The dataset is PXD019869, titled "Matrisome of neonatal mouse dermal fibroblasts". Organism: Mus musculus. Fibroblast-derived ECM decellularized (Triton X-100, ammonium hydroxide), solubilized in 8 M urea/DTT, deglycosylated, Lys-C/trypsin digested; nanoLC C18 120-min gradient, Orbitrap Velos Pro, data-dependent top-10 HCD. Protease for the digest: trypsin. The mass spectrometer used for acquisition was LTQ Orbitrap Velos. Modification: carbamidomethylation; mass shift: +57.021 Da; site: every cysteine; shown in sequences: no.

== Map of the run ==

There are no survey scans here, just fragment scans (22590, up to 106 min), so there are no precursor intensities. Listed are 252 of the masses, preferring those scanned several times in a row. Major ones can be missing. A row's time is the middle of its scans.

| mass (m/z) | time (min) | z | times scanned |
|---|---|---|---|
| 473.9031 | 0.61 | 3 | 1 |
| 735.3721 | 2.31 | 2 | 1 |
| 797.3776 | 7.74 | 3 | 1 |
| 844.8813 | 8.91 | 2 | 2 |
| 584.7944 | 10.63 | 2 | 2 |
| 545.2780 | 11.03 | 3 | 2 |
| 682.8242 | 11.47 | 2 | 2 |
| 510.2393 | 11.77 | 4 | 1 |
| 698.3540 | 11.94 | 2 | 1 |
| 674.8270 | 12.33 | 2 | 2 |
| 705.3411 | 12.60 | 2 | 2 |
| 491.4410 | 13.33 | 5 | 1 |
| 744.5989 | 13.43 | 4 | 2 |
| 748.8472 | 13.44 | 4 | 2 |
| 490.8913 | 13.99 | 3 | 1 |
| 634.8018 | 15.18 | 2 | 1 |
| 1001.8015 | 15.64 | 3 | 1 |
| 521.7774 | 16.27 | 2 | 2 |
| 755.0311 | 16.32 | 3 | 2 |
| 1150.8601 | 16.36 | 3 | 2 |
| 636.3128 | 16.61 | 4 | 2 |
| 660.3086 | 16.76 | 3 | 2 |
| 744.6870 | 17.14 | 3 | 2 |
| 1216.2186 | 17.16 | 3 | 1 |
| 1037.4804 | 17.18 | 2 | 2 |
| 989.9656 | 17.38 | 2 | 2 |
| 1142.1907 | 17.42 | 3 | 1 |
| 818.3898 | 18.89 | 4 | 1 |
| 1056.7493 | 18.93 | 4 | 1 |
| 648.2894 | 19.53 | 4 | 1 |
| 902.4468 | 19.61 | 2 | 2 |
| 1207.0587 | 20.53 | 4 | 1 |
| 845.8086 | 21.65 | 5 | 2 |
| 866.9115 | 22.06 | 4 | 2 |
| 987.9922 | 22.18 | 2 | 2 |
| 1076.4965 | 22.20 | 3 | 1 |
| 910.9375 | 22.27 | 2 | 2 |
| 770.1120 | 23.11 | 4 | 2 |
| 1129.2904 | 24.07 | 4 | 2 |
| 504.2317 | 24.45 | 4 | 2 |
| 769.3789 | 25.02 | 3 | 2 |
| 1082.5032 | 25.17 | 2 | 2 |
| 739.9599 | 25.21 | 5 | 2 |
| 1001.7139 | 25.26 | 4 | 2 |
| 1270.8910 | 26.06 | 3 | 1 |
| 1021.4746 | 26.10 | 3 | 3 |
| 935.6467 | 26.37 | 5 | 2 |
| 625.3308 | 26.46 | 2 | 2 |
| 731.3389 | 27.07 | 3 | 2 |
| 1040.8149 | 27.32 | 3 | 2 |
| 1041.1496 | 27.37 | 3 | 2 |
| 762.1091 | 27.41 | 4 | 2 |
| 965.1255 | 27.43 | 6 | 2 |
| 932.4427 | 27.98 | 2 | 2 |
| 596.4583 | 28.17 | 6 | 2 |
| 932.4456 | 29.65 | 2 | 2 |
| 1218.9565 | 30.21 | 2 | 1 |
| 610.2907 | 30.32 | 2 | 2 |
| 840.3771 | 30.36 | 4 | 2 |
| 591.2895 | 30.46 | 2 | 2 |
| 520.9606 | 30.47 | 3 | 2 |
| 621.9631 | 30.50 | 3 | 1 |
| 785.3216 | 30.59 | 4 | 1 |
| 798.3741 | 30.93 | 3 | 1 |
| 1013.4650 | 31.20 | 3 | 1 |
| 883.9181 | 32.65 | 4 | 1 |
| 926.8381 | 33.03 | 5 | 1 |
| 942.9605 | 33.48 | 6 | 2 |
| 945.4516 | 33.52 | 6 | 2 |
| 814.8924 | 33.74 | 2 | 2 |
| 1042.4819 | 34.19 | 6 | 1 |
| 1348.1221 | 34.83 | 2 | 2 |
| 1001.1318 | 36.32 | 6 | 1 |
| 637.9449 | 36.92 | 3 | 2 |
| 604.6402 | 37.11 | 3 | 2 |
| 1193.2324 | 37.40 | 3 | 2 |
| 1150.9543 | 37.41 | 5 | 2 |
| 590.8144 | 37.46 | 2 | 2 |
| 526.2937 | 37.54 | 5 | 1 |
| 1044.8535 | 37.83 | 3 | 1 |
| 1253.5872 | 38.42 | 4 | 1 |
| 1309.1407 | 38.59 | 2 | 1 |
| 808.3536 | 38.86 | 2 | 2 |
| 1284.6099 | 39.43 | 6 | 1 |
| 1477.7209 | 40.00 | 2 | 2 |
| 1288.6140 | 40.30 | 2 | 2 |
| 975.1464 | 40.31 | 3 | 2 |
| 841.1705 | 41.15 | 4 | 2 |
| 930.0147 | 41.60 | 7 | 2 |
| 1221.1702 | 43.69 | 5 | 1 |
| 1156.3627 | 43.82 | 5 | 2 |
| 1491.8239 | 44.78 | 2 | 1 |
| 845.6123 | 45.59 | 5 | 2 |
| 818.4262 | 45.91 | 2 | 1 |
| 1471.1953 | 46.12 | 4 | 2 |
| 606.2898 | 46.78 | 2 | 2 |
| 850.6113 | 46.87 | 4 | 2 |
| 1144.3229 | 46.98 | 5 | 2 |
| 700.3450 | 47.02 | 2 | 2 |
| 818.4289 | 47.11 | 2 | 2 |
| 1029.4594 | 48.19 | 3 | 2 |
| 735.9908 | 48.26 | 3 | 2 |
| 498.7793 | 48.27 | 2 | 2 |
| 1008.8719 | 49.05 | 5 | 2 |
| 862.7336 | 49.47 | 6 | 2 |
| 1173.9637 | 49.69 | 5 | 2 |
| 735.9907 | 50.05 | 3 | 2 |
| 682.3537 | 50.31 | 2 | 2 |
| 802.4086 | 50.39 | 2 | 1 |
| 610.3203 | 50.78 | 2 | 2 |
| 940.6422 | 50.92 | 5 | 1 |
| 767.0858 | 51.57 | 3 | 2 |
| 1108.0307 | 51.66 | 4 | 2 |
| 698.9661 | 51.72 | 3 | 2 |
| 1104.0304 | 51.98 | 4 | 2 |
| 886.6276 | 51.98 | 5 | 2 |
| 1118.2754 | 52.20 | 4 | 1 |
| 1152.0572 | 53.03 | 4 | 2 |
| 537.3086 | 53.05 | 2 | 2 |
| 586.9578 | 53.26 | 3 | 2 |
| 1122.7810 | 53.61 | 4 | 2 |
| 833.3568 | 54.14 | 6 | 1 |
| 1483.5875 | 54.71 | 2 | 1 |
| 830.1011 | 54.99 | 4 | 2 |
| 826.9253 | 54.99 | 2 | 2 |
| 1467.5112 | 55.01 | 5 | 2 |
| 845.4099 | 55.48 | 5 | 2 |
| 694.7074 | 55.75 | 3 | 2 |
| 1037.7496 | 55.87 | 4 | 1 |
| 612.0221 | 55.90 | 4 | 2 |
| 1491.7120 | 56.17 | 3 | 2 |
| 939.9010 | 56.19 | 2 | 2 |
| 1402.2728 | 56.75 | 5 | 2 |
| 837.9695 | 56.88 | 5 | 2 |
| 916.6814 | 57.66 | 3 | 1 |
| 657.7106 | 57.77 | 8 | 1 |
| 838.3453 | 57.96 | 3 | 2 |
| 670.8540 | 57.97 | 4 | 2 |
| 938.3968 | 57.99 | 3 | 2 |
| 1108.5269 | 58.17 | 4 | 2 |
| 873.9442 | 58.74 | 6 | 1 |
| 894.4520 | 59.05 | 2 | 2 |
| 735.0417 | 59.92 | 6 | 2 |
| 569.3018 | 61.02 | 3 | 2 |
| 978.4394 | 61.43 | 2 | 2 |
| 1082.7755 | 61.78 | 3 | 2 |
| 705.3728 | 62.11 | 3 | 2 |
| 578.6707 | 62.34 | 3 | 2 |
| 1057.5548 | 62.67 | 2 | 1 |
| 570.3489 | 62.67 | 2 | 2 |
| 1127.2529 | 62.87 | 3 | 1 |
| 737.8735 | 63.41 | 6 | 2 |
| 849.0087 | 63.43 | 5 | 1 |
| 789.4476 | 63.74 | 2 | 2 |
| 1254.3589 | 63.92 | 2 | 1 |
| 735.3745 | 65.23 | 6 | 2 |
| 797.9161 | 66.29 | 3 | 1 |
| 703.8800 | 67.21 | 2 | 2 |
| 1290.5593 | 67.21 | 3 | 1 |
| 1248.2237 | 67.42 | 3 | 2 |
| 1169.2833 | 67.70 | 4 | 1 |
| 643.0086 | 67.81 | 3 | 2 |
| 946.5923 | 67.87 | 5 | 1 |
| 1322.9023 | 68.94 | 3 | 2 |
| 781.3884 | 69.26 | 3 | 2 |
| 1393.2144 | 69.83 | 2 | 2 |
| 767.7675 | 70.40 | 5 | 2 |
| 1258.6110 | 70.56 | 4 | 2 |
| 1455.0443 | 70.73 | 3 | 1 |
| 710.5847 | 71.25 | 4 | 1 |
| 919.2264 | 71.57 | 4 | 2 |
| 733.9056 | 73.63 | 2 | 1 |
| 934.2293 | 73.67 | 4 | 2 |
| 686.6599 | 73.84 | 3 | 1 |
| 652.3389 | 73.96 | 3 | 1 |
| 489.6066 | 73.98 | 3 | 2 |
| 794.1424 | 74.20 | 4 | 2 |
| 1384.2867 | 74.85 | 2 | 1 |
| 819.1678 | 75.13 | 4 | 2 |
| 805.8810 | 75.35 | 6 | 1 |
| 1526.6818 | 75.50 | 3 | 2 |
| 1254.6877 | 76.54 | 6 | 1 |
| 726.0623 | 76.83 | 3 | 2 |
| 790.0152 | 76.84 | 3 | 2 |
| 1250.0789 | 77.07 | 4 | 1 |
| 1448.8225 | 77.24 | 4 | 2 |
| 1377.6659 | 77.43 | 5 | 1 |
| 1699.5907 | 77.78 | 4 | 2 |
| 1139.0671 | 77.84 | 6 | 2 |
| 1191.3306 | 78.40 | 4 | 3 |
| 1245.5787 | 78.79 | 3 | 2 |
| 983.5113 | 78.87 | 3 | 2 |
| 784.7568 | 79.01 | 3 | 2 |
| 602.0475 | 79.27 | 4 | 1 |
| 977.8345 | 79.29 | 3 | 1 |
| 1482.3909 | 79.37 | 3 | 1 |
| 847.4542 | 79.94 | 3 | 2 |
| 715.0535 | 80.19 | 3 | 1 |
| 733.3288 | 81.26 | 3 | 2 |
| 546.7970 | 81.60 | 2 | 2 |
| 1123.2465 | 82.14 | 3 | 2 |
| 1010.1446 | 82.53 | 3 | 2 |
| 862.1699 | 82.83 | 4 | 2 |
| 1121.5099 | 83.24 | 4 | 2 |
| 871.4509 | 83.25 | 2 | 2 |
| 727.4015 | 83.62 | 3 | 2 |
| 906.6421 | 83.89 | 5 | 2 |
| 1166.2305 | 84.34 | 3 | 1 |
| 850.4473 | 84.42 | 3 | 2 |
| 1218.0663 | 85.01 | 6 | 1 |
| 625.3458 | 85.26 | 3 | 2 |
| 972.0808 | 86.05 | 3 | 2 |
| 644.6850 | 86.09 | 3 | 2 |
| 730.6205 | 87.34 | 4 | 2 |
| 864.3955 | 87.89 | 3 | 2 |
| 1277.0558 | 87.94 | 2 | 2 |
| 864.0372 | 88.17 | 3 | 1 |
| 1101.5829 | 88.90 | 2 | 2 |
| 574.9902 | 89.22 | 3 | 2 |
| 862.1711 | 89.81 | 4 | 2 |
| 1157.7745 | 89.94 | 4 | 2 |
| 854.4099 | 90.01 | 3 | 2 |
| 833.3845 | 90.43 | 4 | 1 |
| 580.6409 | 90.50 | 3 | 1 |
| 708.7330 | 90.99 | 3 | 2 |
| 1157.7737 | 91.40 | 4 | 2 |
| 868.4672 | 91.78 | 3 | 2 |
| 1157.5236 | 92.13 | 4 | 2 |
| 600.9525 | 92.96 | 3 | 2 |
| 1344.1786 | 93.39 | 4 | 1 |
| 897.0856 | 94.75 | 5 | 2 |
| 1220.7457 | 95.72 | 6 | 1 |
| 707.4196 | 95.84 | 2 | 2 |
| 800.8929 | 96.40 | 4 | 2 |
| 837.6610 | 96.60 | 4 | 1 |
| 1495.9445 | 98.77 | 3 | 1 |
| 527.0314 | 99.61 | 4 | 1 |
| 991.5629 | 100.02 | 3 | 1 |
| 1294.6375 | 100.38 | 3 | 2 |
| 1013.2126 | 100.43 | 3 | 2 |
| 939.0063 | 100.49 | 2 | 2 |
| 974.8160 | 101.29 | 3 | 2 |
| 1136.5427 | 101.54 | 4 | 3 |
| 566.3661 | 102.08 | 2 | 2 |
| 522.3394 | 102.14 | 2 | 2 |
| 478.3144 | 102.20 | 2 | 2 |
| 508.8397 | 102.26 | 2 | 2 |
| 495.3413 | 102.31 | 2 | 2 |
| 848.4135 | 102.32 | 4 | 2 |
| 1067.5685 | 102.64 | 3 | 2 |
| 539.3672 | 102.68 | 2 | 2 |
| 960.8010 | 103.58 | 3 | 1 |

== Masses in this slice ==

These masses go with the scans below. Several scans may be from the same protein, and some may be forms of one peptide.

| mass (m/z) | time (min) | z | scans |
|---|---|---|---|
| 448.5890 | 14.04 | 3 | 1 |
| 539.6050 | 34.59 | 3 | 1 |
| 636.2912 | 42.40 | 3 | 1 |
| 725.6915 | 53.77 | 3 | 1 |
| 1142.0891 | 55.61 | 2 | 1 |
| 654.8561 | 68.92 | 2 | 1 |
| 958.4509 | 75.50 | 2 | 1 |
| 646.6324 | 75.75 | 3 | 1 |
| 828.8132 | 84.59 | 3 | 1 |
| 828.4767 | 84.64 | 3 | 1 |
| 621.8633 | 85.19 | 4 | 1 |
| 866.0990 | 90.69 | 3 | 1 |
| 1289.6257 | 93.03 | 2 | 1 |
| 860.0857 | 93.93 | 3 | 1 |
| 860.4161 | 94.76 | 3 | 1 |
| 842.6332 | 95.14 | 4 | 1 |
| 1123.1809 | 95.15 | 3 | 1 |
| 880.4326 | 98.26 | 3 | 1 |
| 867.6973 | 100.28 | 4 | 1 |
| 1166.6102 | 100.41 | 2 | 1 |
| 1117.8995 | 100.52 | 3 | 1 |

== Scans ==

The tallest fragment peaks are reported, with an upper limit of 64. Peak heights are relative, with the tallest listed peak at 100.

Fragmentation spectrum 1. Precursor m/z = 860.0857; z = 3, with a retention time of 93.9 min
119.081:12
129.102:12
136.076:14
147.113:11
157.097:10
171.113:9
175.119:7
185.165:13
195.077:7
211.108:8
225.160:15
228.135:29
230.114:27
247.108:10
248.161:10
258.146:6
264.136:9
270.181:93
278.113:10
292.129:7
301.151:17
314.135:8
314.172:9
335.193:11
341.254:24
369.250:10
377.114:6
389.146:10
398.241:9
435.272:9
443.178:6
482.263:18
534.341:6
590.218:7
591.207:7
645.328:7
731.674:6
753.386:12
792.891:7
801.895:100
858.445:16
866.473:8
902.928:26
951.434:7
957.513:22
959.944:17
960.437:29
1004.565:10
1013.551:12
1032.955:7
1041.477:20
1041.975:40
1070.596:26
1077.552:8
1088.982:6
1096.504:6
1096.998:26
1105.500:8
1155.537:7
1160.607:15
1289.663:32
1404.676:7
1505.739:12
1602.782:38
Matches:
1. VGLVQYNSDPTDEFFLRDFSTK (near certain)
What each peak is: y13++ = 801.895; b3+ = 270.181; y17++ 13C = 1041.975; y13+ = 1602.782; y10+ = 1289.663; internal VQ = 228.135; y15++ = 902.928; y18-NH3++ = 1096.998; a4+ = 341.254; y17++ = 1041.477; y4+ = 482.263; y16++ = 959.944; y9+ = 1160.607; imm. Y = 136.076; y12+ = 1505.739; y6+ = 753.386; a2+ = 129.102; y8+ = 1013.551; y3+ = 335.193; y1+ = 147.113; b4+ = 369.250; y2+ = 248.161; b2+ = 157.097; internal YN = 278.113; internal GL = 171.113; internal GLVQ = 398.241; internal QY-CO = 264.136; internal DPT = 314.135; y18++ = 1105.500; y7+ = 866.473; y11+ = 1404.676; internal QY = 292.129; y10++ = 645.328; y13-H2O++ = 792.891; y17-NH3++ = 1032.955; y16-NH3++ = 951.434; y18-H2O++ = 1096.504; internal PTDE = 443.178

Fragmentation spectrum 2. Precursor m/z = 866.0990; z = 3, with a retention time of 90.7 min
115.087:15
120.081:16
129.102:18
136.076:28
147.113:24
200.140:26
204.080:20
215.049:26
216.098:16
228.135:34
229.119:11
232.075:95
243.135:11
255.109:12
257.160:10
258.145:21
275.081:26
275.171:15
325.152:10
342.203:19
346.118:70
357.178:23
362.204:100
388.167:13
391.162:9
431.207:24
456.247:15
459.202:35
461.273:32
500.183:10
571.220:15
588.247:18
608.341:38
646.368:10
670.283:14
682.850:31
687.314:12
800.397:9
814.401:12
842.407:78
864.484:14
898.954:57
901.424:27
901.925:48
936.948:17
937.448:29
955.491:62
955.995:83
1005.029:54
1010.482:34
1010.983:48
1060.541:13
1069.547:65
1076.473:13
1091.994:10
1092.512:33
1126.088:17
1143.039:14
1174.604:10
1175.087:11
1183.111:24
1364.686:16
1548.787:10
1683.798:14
Matches:
1. ACNLEVILGFDGSRDQNVFVSQK (near certain)
What each peak is: y3+ = 362.204; b2+ = 232.075; y17++ 13C = 955.995; y15++ = 842.407; b3+ = 346.118; y19++ = 1069.547; y17++ = 955.491; y16++ = 898.954; y18++ = 1005.029; y5+ = 608.341; b4+ = 459.202; internal NL = 228.135; y4+ = 461.273; y12++ = 682.850; internal NL-CO = 200.140; internal CN = 275.081; a4+ = 431.207; y21++ = 1183.111; y1+ = 147.113; internal NLE = 357.178; y2-NH3+ = 258.145; a2+ = 204.080; internal LEV = 342.203; y1-H2O+ = 129.102; b5+ = 588.247; y20++ = 1126.088; imm. F = 120.081; y12+ = 1364.686; internal SQ = 216.098; b5-NH3+ = 571.220; y2+ = 275.171; internal NLEV = 456.247; y15+ = 1683.798; b6-NH3+ = 670.283; internal CNL = 388.167; y19-H2O++ = 1060.541; b6+ = 687.314; internal EV = 229.119; internal LE = 243.135; y21-NH3++ = 1174.604; y2-H2O+ = 257.160; b7+ = 800.397

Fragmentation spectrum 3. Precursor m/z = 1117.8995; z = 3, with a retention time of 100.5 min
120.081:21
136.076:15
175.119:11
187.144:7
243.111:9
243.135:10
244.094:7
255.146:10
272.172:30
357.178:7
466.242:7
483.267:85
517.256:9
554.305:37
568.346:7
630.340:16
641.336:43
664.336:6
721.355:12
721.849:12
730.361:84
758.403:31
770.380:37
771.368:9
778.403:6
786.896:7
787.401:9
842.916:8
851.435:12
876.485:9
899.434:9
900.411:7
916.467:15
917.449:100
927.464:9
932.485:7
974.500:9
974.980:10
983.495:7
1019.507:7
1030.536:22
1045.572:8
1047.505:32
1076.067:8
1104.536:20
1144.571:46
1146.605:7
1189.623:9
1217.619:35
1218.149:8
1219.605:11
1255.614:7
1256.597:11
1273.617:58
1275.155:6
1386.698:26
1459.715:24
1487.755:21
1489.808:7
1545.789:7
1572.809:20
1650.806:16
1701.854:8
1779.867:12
Matches:
1. RMTQLQGTMGLGNAIEYTIENIFESAPNPR (very likely)
What each peak is: y8+ = 917.449; y4+ = 483.267; b14++ = 730.361; y11+ = 1273.617; y10+ = 1144.571; y6+ = 641.336; y5+ = 554.305; y7+ = 770.380; b11+ = 1217.619; b9+ = 1047.505; b6+ = 758.403; y2+ = 272.172; y12+ = 1386.698; b14+ = 1459.715; y9+ = 1030.536; y13+ = 1487.755; imm. F = 120.081; b15+ = 1572.809; b10+ = 1104.536; y14+ = 1650.806; b5+ = 630.340; b8+ = 916.467; imm. Y = 136.076; b16++ = 851.435; b14-NH3++ = 721.849; y15+ = 1779.867; b14-H2O++ = 721.355; y11-NH3+ = 1256.597; y1+ = 175.119; internal IE = 243.135; y2-NH3+ = 255.146; b18-NH3++ = 974.980; b4+ = 517.256; internal GNA = 243.111; b15++ 13C = 787.401; a11+ = 1189.623; b8-NH3+ = 899.434; b16-NH3++ = 842.916; b16+ = 1701.854; internal IEN = 357.178; y8-NH3+ = 900.411; b15++ = 786.896; y4-NH3+ = 466.242; internal EN = 244.094; a9+ = 1019.507; y11-H2O+ = 1255.614; b18++ = 983.495; b15-NH3++ = 778.403

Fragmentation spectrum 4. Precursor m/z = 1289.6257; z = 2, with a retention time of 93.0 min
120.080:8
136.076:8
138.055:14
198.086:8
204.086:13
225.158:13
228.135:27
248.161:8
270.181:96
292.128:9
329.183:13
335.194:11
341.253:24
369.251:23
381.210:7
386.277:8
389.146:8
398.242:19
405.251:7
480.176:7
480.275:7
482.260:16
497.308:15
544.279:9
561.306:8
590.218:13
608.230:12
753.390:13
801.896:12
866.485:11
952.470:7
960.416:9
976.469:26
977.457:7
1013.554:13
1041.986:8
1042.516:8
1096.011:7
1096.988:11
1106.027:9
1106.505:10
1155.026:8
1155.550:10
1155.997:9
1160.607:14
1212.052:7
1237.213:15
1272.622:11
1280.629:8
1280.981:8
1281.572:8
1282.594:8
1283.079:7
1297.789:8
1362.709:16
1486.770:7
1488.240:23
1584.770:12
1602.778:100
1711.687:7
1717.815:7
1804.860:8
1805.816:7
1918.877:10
Same neutral mass as scan 1, in a different charge state. Recurring here: that scan's y3+, y4+, y6+, y7+, y8+, y9+, y13+ and y13++.
Matches:
1. VGLVQYNSDPTDEFFLRDFSTK (near certain)
What each peak is: y13+ = 1602.778; b3+ = 270.181; internal VQ = 228.135; b9+ = 976.469; a4+ = 341.253; b4+ = 369.251; internal GLVQ = 398.242; y4+ = 482.260; b5+ = 497.308; y9+ = 1160.607; y6+ = 753.390; y8+ = 1013.554; y13++ = 801.896; y13-H2O+ = 1584.770; y18-NH3++ = 1096.988; y3+ = 335.194; y7+ = 866.485; y10-NH3+ = 1272.622; y16+ = 1918.877; internal QY = 292.128; y19++ = 1155.026; imm. F = 120.080; imm. Y = 136.076; y2+ = 248.161; parent-H2O++ = 1280.629; y15+ = 1804.860; y14+ = 1717.815; b5-NH3+ = 480.275; internal YNSD = 480.176

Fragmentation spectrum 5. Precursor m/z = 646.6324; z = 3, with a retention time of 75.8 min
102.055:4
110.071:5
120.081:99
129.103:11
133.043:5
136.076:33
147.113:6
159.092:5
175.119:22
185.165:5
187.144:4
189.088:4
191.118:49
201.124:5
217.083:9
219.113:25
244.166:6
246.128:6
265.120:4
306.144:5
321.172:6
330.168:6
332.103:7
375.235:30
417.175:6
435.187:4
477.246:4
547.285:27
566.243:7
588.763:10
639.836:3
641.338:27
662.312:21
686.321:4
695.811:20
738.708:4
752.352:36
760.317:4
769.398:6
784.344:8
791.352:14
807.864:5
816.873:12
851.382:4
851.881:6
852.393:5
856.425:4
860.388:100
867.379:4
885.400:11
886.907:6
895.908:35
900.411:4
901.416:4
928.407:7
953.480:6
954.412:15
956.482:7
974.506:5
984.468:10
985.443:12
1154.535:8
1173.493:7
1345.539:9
Matches:
1. FASEIVDTVYEDGDSIR with a sodium ion in place of a proton (+21.982 Da); the site is not settled (very likely)
What each peak is: y15++ = 860.388; imm. F = 120.081; a2+ = 191.118; y13++ = 752.352; y16++ = 895.908; imm. Y = 136.076; y3+ = 375.235; y5+ = 547.285; b2+ = 219.113; y1+ = 175.119; y6+ = 662.312; y12++ = 695.811; y8+ = 954.412; y7+ = 791.352; y14++ = 816.873; b8+ = 885.400; b9+ = 984.468; internal SE = 217.083; b7+ = 784.344; y10+ = 1154.535; b4-H2O+ = 417.175; y16-H2O++ = 886.907; y15-NH3++ = 851.881; internal SEI = 330.168; b3+ = 306.144; y14-H2O++ = 807.864; internal TV = 201.124; b4+ = 435.187; imm. E = 102.055; internal SE-CO = 189.088; y15-H2O++ = 851.382

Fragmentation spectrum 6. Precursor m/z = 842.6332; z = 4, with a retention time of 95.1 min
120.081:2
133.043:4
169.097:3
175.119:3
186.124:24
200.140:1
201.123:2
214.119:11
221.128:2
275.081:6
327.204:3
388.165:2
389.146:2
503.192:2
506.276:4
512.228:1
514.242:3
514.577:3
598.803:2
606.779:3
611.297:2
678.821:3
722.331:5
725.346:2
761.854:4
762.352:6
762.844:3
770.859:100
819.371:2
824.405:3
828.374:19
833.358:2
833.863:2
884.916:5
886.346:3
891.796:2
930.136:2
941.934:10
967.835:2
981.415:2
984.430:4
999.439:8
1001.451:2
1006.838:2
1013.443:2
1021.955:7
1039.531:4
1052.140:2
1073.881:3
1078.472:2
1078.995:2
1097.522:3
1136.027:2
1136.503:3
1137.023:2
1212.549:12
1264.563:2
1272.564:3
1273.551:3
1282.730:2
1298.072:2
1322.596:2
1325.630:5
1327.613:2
Matches:
1. NVLTCHVCLDICNIDPSCGFGSWRPSFR (near certain)
What each peak is: y13++ = 770.859; a2+ = 186.124; y14++ = 828.374; b10+ = 1212.549; b2+ = 214.119; y16++ = 941.934; y17++ = 1021.955; y13-NH3++ = 762.352; internal CN = 275.081; y15++ = 884.916; b11+ = 1325.630; y12++ = 722.331; y4+ = 506.276; y13-H2O++ = 761.854; b8+ = 984.430; imm. C(cam) = 133.043; b7+ = 824.405; y13+++ 13C = 514.577; b10++ = 606.779; b3+ = 327.204; y21++ = 1272.564; y11++ = 678.821; y1+ = 175.119; y13+++ = 514.242; b9+ = 1097.522; internal DICN = 503.192; y10++ = 598.803; y17-NH3++ = 1013.443; internal ICN = 388.165; b6+ = 725.346; imm. F = 120.081; internal CLD = 389.146; y26+++ = 1052.140; y14-H2O++ = 819.371; internal LTCH = 512.228

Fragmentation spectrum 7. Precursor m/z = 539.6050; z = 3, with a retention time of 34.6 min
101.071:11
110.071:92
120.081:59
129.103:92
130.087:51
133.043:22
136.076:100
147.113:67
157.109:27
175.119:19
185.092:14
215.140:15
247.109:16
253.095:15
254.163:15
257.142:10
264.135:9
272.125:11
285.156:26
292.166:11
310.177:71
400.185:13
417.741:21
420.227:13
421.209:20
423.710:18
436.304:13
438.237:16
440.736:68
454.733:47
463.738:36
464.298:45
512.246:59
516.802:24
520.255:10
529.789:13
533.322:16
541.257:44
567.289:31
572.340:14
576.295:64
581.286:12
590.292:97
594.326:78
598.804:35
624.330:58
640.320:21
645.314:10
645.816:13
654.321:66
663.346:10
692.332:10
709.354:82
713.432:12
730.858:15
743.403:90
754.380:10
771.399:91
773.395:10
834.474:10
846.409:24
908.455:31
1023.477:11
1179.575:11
Matches:
1. RPPLCFHN[Deamidated]GVQYK (near certain)
What each peak is: imm. Y = 136.076; b10++ = 590.292; imm. H = 110.071; y1-H2O+ = 129.103; b6+ = 771.399; a6+ = 743.403; y6+ = 709.354; y5+ = 594.326; y2+ = 310.177; y1+ = 147.113; b11++ = 654.321; imm. F = 120.081; b8++ = 512.246; b5+ = 624.330; y1-NH3+ = 130.087; b7++ = 454.733; b4+ = 464.298; b7+ = 908.455; internal GVQ = 285.156; y7+ = 846.409; imm. C(cam) = 133.043; y3-NH3+ = 421.209; y7++ = 423.710; y3+ = 438.237; internal HN[Deamidated] = 253.095; b2+ = 254.163; y12++ = 730.858; y3-H2O+ = 420.227; a4+ = 436.304; internal N[Deamidated]GVQ = 400.185; b11-H2O++ 13C = 645.816; b10-H2O++ = 581.286; internal N[Deamidated]GV = 272.125; y2-H2O+ = 292.166; b8+ = 1023.477; imm. Q = 101.071; b10+ = 1179.575; y6-NH3+ = 692.332; b11-H2O++ = 645.314

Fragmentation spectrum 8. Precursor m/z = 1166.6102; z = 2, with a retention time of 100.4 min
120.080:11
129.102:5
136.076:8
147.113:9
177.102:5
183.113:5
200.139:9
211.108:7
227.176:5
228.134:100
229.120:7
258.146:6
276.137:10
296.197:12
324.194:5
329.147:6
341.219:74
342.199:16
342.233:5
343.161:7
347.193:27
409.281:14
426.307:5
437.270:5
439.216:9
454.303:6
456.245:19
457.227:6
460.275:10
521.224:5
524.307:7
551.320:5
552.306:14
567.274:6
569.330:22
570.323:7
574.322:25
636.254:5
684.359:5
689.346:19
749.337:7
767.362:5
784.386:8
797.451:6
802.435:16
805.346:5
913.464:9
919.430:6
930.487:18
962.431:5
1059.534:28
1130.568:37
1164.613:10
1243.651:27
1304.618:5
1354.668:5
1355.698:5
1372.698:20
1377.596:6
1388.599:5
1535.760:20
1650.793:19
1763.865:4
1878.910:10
Matches:
1. LNLLDLDYELAEQLDNIAEK (very likely)
What each peak is: b2+ = 228.134; b3+ = 341.219; y10+ = 1130.568; y9+ = 1059.534; y11+ = 1243.651; y3+ = 347.193; y5+ = 574.322; b5+ = 569.330; y12+ = 1372.698; y13+ = 1535.760; y14+ = 1650.793; internal NLLD = 456.245; y6+ = 689.346; y8+ = 930.487; y7+ = 802.435; b5-NH3+ = 552.306; y16+ = 1878.910; y4+ = 460.275; y1+ = 147.113; a2+ = 200.139; y8-NH3+ = 913.464; imm. Y = 136.076; internal LDN = 343.161; b2-NH3+ = 211.108; internal LD = 229.120; internal LDLD = 457.227; y2-H2O+ = 258.146; internal AEQ = 329.147; b4+ = 454.303; b3-NH3+ = 324.194; y1-H2O+ = 129.102; b5-H2O+ = 551.320; a4+ = 426.307; internal LL = 227.176; internal LDYE = 521.224; y15+ = 1763.865

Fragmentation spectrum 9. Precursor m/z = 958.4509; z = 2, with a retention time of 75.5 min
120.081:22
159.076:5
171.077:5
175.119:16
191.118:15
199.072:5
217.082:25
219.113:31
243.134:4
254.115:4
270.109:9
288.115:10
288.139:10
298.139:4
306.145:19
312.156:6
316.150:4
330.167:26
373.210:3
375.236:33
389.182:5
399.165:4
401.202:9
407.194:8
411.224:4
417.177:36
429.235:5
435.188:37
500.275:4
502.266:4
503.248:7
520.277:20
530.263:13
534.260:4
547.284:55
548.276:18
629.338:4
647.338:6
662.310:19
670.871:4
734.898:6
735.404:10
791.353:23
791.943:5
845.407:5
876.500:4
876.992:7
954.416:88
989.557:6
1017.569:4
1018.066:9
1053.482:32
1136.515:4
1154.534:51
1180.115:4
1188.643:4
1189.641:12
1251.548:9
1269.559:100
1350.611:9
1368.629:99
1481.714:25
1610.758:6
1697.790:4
Against scan 5, this peptide measures about 21.99 Da lighter. The peaks in common include scan 5's b4+, y1+, y3+, y5+, y6+, y7+, y8+ and y10+.
Matches:
1. FASEIVDTVYEDGDSIR (near certain)
What each peak is: y11+ = 1269.559; y12+ = 1368.629; y8+ = 954.416; y5+ = 547.284; y10+ = 1154.534; b4+ = 435.188; b4-H2O+ = 417.177; y3+ = 375.236; y9+ = 1053.482; b2+ = 219.113; internal SEI = 330.167; internal SE = 217.082; y13+ = 1481.714; y7+ = 791.353; imm. F = 120.081; a5+ = 520.277; b3+ = 306.145; y6+ = 662.310; b5+ = 548.276; y1+ = 175.119; a2+ = 191.118; b5-H2O+ = 530.263; y12-H2O+ = 1350.611; internal ASEI = 401.202; y11-H2O+ = 1251.548; a4+ = 407.194; b6+ = 647.338; internal SEI-H2O = 312.156; y14+ = 1610.758; internal SE-H2O = 199.072; internal AS = 159.076; b8-H2O+ = 845.407; internal SEIV = 429.235; y10-H2O+ = 1136.515; internal VDT-H2O = 298.139; y15+ = 1697.790; internal VDT = 316.150; internal EI = 243.134

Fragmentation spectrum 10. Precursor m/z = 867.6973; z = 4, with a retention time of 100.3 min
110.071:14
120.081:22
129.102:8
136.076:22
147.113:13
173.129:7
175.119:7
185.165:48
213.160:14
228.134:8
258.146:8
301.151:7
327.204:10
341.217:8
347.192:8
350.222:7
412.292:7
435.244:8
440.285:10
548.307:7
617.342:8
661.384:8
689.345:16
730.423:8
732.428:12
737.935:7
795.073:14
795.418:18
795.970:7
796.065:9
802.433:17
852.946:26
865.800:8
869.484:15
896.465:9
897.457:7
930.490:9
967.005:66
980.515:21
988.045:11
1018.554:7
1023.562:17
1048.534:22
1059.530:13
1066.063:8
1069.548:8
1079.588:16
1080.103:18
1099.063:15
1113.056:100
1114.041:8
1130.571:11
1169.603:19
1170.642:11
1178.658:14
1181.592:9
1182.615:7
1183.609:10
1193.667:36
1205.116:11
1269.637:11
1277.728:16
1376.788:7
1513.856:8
Relative to scan 8, the neutral mass is about 1135.55 Da heavier. Shared peaks include that scan's y1+, y3+, y6+, y7+, y8+, y9+ and y10+.
Matches:
1. GFMYDRPLRLNLLDLDYELAEQLDNIAEK (very likely)
What each peak is: b18++ = 1113.056; b16++ = 967.005; b14++ = 852.946; imm. F = 120.081; imm. Y = 136.076; b17++ = 1048.534; b19++ = 1169.603; y7+ = 802.433; y6+ = 689.345; y1+ = 147.113; y9+ = 1059.530; y10+ = 1130.571; b20++ = 1205.116; b21++ = 1269.637; y8+ = 930.490; y3+ = 347.192; y1-H2O+ = 129.102; y2-H2O+ = 258.146; internal LNL = 341.217; internal LN = 228.134

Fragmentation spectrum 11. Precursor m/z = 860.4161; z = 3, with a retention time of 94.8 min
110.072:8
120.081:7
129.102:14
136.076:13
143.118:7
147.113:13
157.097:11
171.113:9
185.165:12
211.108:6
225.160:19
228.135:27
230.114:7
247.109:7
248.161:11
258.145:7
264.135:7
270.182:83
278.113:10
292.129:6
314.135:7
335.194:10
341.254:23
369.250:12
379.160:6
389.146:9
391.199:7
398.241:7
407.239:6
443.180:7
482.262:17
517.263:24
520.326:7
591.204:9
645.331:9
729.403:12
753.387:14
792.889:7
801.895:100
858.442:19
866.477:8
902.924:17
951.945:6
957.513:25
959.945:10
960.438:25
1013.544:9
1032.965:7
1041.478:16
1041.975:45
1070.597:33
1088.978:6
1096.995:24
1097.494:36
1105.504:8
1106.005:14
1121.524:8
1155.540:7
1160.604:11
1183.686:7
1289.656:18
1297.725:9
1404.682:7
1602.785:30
Compared with scan 4, the neutral mass is about 0.99 Da heavier. The peaks in common include scan 4's y3+, y4+, y6+, y7+, y8+, y9+, y13+ and y13++. Shifted by that mass, divided by the ion's charge: scan 4's y19++ to 1155.540.
Matches:
1. VGLVQYN[Deamidated]SDPTDEFFLRDFSTK (likely)
2. VGLVQ[Deamidated]YNSDPTDEFFLRDFSTK (long shot)
The fragments leave the site open.
What each peak is for the first candidate: y13++ = 801.895; b3+ = 270.182; y17++ = 1041.975; y18-NH3++ = 1097.494; y13+ = 1602.785; internal VQ = 228.135; y16++ = 960.438; y18-H2O++ = 1096.995; a4+ = 341.254; y10+ = 1289.656; y15++ = 902.924; y4+ = 482.262; y18++ = 1106.005; a2+ = 129.102; y6+ = 753.387; y1+ = 147.113; imm. Y = 136.076; b4+ = 369.250; y2+ = 248.161; b2+ = 157.097; y9+ = 1160.604; y3+ = 335.194; internal GL = 171.113; y8+ = 1013.544; y10++ = 645.331; y7+ = 866.477; internal GLVQ = 398.241; y13-H2O++ = 792.889; y19++ = 1155.540; internal QY-CO = 264.135; y17-H2O++ = 1032.965; internal DPT = 314.135; y11+ = 1404.682; internal PTDE = 443.180; imm. F = 120.081; internal VQY = 391.199; internal GL-CO = 143.118; internal QY = 292.129

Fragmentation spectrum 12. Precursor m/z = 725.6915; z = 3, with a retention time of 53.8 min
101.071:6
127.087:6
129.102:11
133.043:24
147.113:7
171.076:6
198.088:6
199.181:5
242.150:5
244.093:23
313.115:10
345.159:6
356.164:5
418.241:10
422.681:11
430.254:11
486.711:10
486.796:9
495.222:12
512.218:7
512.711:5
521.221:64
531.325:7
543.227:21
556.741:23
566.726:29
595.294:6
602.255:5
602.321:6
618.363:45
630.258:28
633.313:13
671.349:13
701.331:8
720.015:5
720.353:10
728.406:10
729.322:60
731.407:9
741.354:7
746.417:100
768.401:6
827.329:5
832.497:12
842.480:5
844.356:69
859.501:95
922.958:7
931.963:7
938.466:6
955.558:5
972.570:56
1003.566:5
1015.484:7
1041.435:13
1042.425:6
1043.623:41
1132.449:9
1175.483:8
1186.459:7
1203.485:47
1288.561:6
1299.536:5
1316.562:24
Matches:
1. [Carbamyl]-GNRGDSVDQCALIQSIRDK (toss-up)
What each peak is: y6+ = 746.417; y7+ = 859.501; b8+ = 844.356; b7+ = 729.322; b11+ = 1203.485; y5+ = 618.363; y9+ = 1043.623; b10++ = 566.726; b6+ = 630.258; b12+ = 1316.562; imm. C(cam) = 133.043; internal DQ = 244.093; b5+ = 543.227; y1-H2O+ = 129.102; b8++ = 422.681; y7++ = 430.254; parent-NH3+++ 13C = 720.353; b9++ = 486.711; y6-H2O+ = 728.406; y3+ = 418.241; y8++ = 486.796; b10+ = 1132.449; a7+ = 701.331; a11+ = 1175.483; b11-NH3+ = 1186.459; y1+ = 147.113; y4+ = 531.325; internal CAL = 345.159; imm. Q = 101.071; parent-NH3+++ = 720.015; internal IQ = 242.150; b8-NH3+ = 827.329; y7-NH3+ = 842.480; b7-H2O++ = 356.164; y8-NH3+ = 955.558; b12-NH3+ = 1299.536

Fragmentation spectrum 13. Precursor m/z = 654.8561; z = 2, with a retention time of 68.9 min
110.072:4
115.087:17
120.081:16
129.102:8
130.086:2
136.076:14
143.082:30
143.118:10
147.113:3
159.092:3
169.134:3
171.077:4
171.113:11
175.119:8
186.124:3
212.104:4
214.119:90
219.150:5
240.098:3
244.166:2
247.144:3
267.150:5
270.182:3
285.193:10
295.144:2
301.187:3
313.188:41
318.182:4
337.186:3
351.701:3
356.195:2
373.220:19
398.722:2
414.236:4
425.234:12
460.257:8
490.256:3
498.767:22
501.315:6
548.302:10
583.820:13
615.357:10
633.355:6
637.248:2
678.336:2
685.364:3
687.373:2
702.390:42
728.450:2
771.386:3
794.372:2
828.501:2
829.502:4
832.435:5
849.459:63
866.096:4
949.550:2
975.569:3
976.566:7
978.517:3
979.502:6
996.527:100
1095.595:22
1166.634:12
Matches:
1. [Carbamyl]-VAVFFSNKPTR (very likely)
What each peak is: y8+ = 996.527; b2+ = 214.119; y7+ = 849.459; y6+ = 702.390; b3+ = 313.188; b1+ = 143.082; y8++ = 498.767; y9+ = 1095.595; y3+ = 373.220; a1+ = 115.087; imm. F = 120.081; y10++ = 583.820; y10+ = 1166.634; y7++ = 425.234; internal AV = 171.113; a3+ = 285.193; y9++ = 548.302; y5+ = 615.357; internal AV-CO = 143.118; y1+ = 175.119; b4+ = 460.257; y4+ = 501.315; y8-NH3+ = 979.502; y7-NH3+ = 832.435; internal FF-CO = 267.150; internal VF-CO = 219.150; internal AVF = 318.182; internal VF = 247.144; a2+ = 186.124; y6-NH3+ = 685.364; y8-H2O+ = 978.517; y8-NH3++ = 490.256; y6++ = 351.701; internal FF = 295.144; y3-NH3+ = 356.195

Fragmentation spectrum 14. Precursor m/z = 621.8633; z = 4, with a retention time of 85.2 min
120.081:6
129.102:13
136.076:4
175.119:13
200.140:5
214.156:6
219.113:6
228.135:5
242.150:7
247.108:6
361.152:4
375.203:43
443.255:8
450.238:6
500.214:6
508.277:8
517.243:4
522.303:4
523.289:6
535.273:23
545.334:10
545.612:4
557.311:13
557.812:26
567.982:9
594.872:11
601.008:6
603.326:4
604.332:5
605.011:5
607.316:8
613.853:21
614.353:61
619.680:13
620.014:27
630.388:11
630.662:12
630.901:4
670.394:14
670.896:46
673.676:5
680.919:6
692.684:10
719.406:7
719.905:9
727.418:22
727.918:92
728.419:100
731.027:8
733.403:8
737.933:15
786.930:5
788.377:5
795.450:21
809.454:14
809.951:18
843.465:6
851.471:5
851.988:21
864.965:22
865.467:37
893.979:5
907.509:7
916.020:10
Matches:
1. QLINALQIN[Deamidated]NTAVGHALVLPARR with an M+1 precursor (very likely)
What each peak is: y16++ = 851.988; y15++ = 795.450; y14++ = 737.933; y1+ = 175.119; y12++ = 630.388; y11++ = 594.872; y17++ = 916.020; y10++ = 545.334; b2+ = 242.150; y17-NH3++ = 907.509; a2+ = 214.156; b5-NH3+ = 523.289; y13++ = 680.919; y15-NH3++ = 786.930; b5-H2O+ = 522.303

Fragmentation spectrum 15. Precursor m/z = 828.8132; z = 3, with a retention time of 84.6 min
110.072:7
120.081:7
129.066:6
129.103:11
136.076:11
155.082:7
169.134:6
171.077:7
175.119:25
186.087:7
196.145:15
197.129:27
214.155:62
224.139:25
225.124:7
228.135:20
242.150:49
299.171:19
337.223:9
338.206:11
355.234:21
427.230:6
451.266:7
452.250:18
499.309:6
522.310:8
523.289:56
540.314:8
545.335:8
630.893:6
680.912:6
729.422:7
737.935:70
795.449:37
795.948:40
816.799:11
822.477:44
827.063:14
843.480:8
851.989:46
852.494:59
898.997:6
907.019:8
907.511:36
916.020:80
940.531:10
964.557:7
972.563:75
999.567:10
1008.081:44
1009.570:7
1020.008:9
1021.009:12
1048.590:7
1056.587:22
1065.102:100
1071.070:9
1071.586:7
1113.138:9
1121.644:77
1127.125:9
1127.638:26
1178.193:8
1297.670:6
Matches:
1. QLINALQIN[Deamidated]NTAVGHALVLPARR with an M+1 precursor (very likely)
What each peak is: y20++ = 1065.102; y17++ = 916.020; y21++ = 1121.644; y18++ = 972.563; y14++ = 737.935; a2+ = 214.155; y16++ 13C = 852.494; b5-NH3+ = 523.289; b2+ = 242.150; y16++ = 851.989; parent-H2O+++ = 822.477; y19++ = 1008.081; y15++ 13C = 795.948; y15++ = 795.449; y17-NH3++ = 907.511; y1+ = 175.119; b2-H2O+ = 224.139; y20-NH3++ = 1056.587; b3+ = 355.234; internal IN = 228.135; internal INA = 299.171; b4-NH3+ = 452.250; b3-NH3+ = 338.206; y19-NH3++ = 999.567; y21-NH3++ = 1113.138; b3-H2O+ = 337.223; y10++ = 545.335; y22++ = 1178.193; y17-H2O++ = 907.019; b5-H2O+ = 522.310; b5+ = 540.314; y16-NH3++ = 843.480; b4-H2O+ = 451.266; b9+ = 1009.570; internal NA = 186.087; b2-NH3+ = 225.124; imm. H = 110.072; y14-NH3++ = 729.422; internal NALQ = 427.230; y13++ = 680.912; y4+ = 499.309

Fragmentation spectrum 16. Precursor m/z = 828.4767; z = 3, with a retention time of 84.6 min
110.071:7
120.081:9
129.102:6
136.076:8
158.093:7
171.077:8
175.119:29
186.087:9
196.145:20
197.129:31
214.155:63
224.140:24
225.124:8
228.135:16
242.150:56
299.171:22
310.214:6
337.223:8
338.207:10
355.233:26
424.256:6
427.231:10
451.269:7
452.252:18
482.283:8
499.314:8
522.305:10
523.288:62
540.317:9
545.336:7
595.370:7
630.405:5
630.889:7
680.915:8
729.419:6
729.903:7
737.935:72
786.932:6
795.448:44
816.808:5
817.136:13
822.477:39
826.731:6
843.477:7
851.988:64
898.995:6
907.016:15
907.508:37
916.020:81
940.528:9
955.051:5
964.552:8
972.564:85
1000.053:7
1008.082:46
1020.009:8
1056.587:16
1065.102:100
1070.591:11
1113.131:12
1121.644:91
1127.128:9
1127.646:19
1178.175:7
Matches:
1. QLINALQIN[Deamidated]NTAVGHALVLPARR (very likely)
What each peak is: y20++ = 1065.102; y21++ = 1121.644; y18++ = 972.564; y17++ = 916.020; y14++ = 737.935; y16++ = 851.988; a2+ = 214.155; b5-NH3+ = 523.288; b2+ = 242.150; y19++ = 1008.082; y15++ = 795.448; parent-H2O+++ = 822.477; y17-NH3++ = 907.508; y1+ = 175.119; b3+ = 355.233; b2-H2O+ = 224.140; internal INA = 299.171; b4-NH3+ = 452.252; y20-NH3++ = 1056.587; internal IN = 228.135; y17-H2O++ = 907.016; y21-NH3++ = 1113.131; b3-NH3+ = 338.207; internal NALQ = 427.231; b5-H2O+ = 522.305; b5+ = 540.317; internal NA = 186.087; y13++ = 680.915; b2-NH3+ = 225.124; b3-H2O+ = 337.223; y4+ = 499.314; y4-NH3+ = 482.283; b4-H2O+ = 451.269; y1-NH3+ = 158.093; y10++ = 545.336; imm. H = 110.071; y5-NH3+ = 595.370; y16-NH3++ = 843.477; y15-NH3++ = 786.932; internal VLP = 310.214; y14-NH3++ = 729.419

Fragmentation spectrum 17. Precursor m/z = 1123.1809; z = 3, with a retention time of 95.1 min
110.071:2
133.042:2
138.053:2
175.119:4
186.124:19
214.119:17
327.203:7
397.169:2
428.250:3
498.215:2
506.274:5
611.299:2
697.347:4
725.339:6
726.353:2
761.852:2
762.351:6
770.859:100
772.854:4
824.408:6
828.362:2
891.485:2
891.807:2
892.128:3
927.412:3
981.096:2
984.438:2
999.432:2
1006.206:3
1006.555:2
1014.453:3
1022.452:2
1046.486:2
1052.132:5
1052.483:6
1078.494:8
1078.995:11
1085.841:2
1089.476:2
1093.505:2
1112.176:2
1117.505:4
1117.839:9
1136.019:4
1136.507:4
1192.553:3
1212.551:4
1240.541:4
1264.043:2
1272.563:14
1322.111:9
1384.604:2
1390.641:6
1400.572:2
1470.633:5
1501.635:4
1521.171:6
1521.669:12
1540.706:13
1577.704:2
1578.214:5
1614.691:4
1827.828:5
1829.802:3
Same neutral mass as scan 6, in a different charge state and at about the same time. Recurring here: scan 6's b6+, b7+, b8+, b10+, y1+, y4+, y13++ and y21++.
Matches:
1. NVLTCHVCLDICNIDPSCGFGSWRPSFR (very likely)
What each peak is: y13++ = 770.859; a2+ = 186.124; b2+ = 214.119; y21++ = 1272.563; y13+ = 1540.706; y25++ 13C = 1521.669; y18++ 13C = 1078.995; y22++ = 1322.111; parent-NH3+++ 13C = 1117.839; y18++ = 1078.494; b3+ = 327.203; b6+ = 725.339; y13-NH3++ = 762.351; y23++ = 1390.641; y25++ = 1521.171; b7+ = 824.408; y26++ 13C = 1578.214; y4+ = 506.274; y24++ = 1470.633; b15+ = 1827.828; y1+ = 175.119; a6+ = 697.347; y19++ = 1136.019; parent-NH3+++ = 1117.505; b10+ = 1212.551; y25+++ = 1014.453; b4+ = 428.250; y20++ = 1192.553; y26++ = 1577.704; y13-H2O++ = 761.852; b8+ = 984.438; imm. H = 110.071; internal TCHV = 498.215; y21-NH3++ = 1264.043; imm. C(cam) = 133.042

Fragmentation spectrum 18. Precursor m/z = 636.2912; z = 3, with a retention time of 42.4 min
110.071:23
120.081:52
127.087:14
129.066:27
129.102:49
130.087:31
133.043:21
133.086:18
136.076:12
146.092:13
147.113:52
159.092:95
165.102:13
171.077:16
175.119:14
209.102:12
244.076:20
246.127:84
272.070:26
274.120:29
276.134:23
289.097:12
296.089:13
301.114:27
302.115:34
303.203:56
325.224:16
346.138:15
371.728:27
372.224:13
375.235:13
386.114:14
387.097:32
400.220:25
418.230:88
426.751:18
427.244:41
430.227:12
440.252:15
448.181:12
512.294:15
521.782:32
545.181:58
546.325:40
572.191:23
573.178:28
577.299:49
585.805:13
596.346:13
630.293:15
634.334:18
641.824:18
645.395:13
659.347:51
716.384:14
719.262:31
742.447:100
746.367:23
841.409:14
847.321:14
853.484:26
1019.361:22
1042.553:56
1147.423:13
Matches:
1. QCDWFQGDQPVKN[Deamidated]GVK (near certain)
What each peak is: y7+ = 742.447; imm. W = 159.092; y4+ = 418.230; y10+ = 1042.553; y3+ = 303.203; imm. F = 120.081; y1+ = 147.113; y12++ = 659.347; y1-H2O+ = 129.102; y11-NH3++ = 577.299; y8-NH3++ = 427.244; y5+ = 546.325; internal DW = 302.115; b3-NH3+ = 387.097; y10++ = 521.782; y1-NH3+ = 130.087; b5-H2O+ = 719.262; internal DW-CO = 274.120; b4-NH3+ = 573.178; y7++ = 371.728; internal QGD = 301.114; b2-NH3+ = 272.070; y8-NH3+ = 853.484; y4-H2O+ = 400.220; internal FQ = 276.134; b4-H2O+ = 572.191; b8-H2O+ = 1019.361; imm. C(cam) = 133.043; internal PVK = 325.224; parent-H2O+++ = 630.293; internal PVKN[Deamidated] = 440.252; b6-H2O+ = 847.321; b3-H2O+ = 386.114; y6+ = 645.395; y11++ = 585.805; b9-H2O+ = 1147.423; internal PVKN[Deamidated]GV = 596.346; b2+ = 289.097; internal FQGD = 448.181

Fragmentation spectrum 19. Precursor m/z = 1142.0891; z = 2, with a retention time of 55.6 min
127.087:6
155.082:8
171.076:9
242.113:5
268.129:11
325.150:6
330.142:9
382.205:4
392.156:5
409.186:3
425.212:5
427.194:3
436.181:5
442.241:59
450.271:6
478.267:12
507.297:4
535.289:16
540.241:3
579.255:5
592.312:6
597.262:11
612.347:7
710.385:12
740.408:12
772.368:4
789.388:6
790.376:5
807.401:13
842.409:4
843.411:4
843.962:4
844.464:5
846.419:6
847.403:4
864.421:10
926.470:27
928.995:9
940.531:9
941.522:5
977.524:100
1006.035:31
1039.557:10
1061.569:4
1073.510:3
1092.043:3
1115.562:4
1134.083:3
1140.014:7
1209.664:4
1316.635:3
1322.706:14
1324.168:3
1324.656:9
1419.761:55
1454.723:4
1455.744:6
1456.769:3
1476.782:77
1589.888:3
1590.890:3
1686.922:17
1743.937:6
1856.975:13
Matches:
1. GSQGPP[Oxidation]GPIGPP[Oxidation]GLIGEQGIP[Oxidation]GPR (likely)
What each peak is: y20++ = 977.524; y15+ = 1476.782; y4+ = 442.241; y14+ = 1419.761; y21++ = 1006.035; y9+ = 926.470; y17+ = 1686.922; internal PP[Oxidation]GPIG = 535.289; y13+ = 1322.706; b9+ = 807.401; y19+ = 1856.975; internal PP[Oxidation]GPI = 478.267; y7+ = 740.408; y14++ = 710.385; b7+ = 597.262; internal GPP[Oxidation] = 268.129; y10+ = 1039.557; b10+ = 864.421; internal P[Oxidation]G = 171.076; b4+ = 330.142; y19++ = 928.995; internal GP = 155.082; y6+ = 612.347; internal GP-CO = 127.087; internal GPP[Oxidation]G = 325.150; y18+ = 1743.937; b10-H2O+ = 846.419; b9-H2O+ = 789.388; y4-NH3+ = 425.212; b9-NH3+ = 790.376; y17++ 13C = 844.464; b7-H2O+ = 579.255; b10-NH3+ = 847.403; y12+ = 1209.664; y17++ = 843.962; b5-H2O+ = 409.186; b5+ = 427.194; b6+ = 540.241

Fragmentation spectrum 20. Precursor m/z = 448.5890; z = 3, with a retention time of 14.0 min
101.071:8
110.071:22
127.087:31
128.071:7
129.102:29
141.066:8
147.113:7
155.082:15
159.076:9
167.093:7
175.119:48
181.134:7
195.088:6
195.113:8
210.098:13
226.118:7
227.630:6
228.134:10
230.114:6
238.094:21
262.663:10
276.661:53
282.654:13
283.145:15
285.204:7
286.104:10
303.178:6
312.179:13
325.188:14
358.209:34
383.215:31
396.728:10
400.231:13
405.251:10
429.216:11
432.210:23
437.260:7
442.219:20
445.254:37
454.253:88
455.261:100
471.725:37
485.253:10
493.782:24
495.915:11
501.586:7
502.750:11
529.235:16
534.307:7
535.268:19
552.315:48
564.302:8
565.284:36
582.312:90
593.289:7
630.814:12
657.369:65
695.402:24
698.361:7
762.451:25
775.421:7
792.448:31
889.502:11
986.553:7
Matches:
1. KTQPPPLQAAHR (near certain)
What each peak is: b4+ = 455.261; y5+ = 582.312; y4+ = 454.253; b5++ = 276.661; y1+ = 175.119; b5+ = 552.315; y8++ = 445.254; y5-NH3+ = 565.284; b3+ = 358.209; y7+ = 792.448; y3+ = 383.215; b7+ = 762.451; y6+ = 695.402; y9++ = 493.782; imm. H = 110.071; y5-NH3++ = 283.145; b6++ = 325.188; y2+ = 312.179; y8+ = 889.502; b4++ = 228.134; internal PPPL = 405.251; y7++ = 396.728; internal PP = 195.113; imm. Q = 101.071; y7-NH3+ = 775.421; internal QP = 226.118; b5-H2O+ = 534.307; y9+ = 986.553; internal TQ = 230.114; y4++ = 227.630

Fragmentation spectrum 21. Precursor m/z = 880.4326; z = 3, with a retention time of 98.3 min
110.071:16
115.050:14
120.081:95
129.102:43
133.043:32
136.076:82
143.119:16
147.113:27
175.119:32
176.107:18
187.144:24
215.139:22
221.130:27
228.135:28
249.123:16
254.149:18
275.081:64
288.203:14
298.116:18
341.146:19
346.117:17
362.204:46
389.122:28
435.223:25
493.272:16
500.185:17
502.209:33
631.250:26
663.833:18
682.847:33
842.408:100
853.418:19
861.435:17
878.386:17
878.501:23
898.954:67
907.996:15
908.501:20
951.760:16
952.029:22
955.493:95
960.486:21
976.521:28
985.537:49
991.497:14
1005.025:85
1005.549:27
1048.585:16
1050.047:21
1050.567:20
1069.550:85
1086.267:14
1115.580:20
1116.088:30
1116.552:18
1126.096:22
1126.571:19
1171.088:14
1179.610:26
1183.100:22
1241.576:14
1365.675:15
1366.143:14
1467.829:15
Compared with scan 2, the neutral mass is about 43.00 Da heavier. The peaks in common include that scan's y3+, y12++, y15++, y16++, y17++, y18++, y19++ and y20++. Moved by the same mass: scan 2's b2+ to 275.081, b3+ to 389.122, b4+ to 502.209, b5+ to 631.250.
Matches:
1. [Carbamyl]-ACNLEVILGFDGSRDQNVFVSQK (likely)
What each peak is: y15++ = 842.408; y17++ = 955.493; imm. F = 120.081; y18++ = 1005.025; y19++ = 1069.550; y16++ = 898.954; b2+ = 275.081; y3+ = 362.204; y1-H2O+ = 129.102; y12++ = 682.847; b4+ = 502.209; imm. C(cam) = 133.043; internal NL = 228.135; b3+ = 389.122; y1+ = 147.113; b5+ = 631.250; y20++ = 1126.096; b1+ = 115.050

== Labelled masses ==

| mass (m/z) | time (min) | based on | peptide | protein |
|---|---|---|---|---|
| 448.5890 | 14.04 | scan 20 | KTQPPPLQAAHR | Col6a3 |
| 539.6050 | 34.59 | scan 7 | RPPLCFHN[Deamidated]GVQYK | Thbs1 |
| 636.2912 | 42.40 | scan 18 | QCDWFQGDQPVKN[Deamidated]GVK | Col6a3 |
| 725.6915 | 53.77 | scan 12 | [Carbamyl]-GNRGDSVDQCALIQSIRDK (uncertain) | Col6a3, if the peptide is right |
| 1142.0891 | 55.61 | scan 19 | GSQGPP[Oxidation]GPIGPP[Oxidation]GLIGEQGIP[Oxidation]GPR (uncertain) | Col6a3, if the peptide is right |
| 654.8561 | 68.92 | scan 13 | [Carbamyl]-VAVFFSNKPTR | Col6a3 |
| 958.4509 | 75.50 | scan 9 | FASEIVDTVYEDGDSIR | Col6a3 |
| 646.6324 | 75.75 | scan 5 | FASEIVDTVYEDGDSIR + a sodium ion in place of a proton (+21.982 Da) (site open) | Col6a3 |
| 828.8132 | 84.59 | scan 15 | QLINALQIN[Deamidated]NTAVGHALVLPARR with an M+1 precursor | Col6a3 |
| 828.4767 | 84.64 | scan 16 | QLINALQIN[Deamidated]NTAVGHALVLPARR | Col6a3 |
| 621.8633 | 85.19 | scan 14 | QLINALQIN[Deamidated]NTAVGHALVLPARR with an M+1 precursor | Col6a3 |
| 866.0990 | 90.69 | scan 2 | ACNLEVILGFDGSRDQNVFVSQK | Col6a3 |
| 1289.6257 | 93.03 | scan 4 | VGLVQYNSDPTDEFFLRDFSTK | Col6a3 |
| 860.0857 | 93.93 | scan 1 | VGLVQYNSDPTDEFFLRDFSTK | Col6a3 |
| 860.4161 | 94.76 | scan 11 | VGLVQYN[Deamidated]SDPTDEFFLRDFSTK (site uncertain) | Col6a3 |
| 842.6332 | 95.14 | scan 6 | NVLTCHVCLDICNIDPSCGFGSWRPSFR | Col6a3 |
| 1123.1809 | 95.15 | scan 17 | NVLTCHVCLDICNIDPSCGFGSWRPSFR | Col6a3 |
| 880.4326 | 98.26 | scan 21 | [Carbamyl]-ACNLEVILGFDGSRDQNVFVSQK (uncertain) | Col6a3, if the peptide is right |
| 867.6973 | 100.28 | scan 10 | GFMYDRPLRLNLLDLDYELAEQLDNIAEK | Col6a3 |
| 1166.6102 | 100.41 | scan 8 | LNLLDLDYELAEQLDNIAEK | Col6a3 |
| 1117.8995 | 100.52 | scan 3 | RMTQLQGTMGLGNAIEYTIENIFESAPNPR | Col6a3 |

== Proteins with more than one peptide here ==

- Scans 1, 2, 3, 4, 5, 6, 8, 9, 10, 11, 13, 14, 15, 16, 17, 18 and 20: 11 peptides of Collagen alpha-3(VI) chain (Col6a3, E9PWQ3). These scans cover residues 1658-1696, 1831-1853, 1996-2024, 2508-2518, 2547-2569, 2577-2604, 2702-2731, 2832-2847 and 3194-3205 of its 3284 residues. Scans 12, 19 and 21 may belong here too.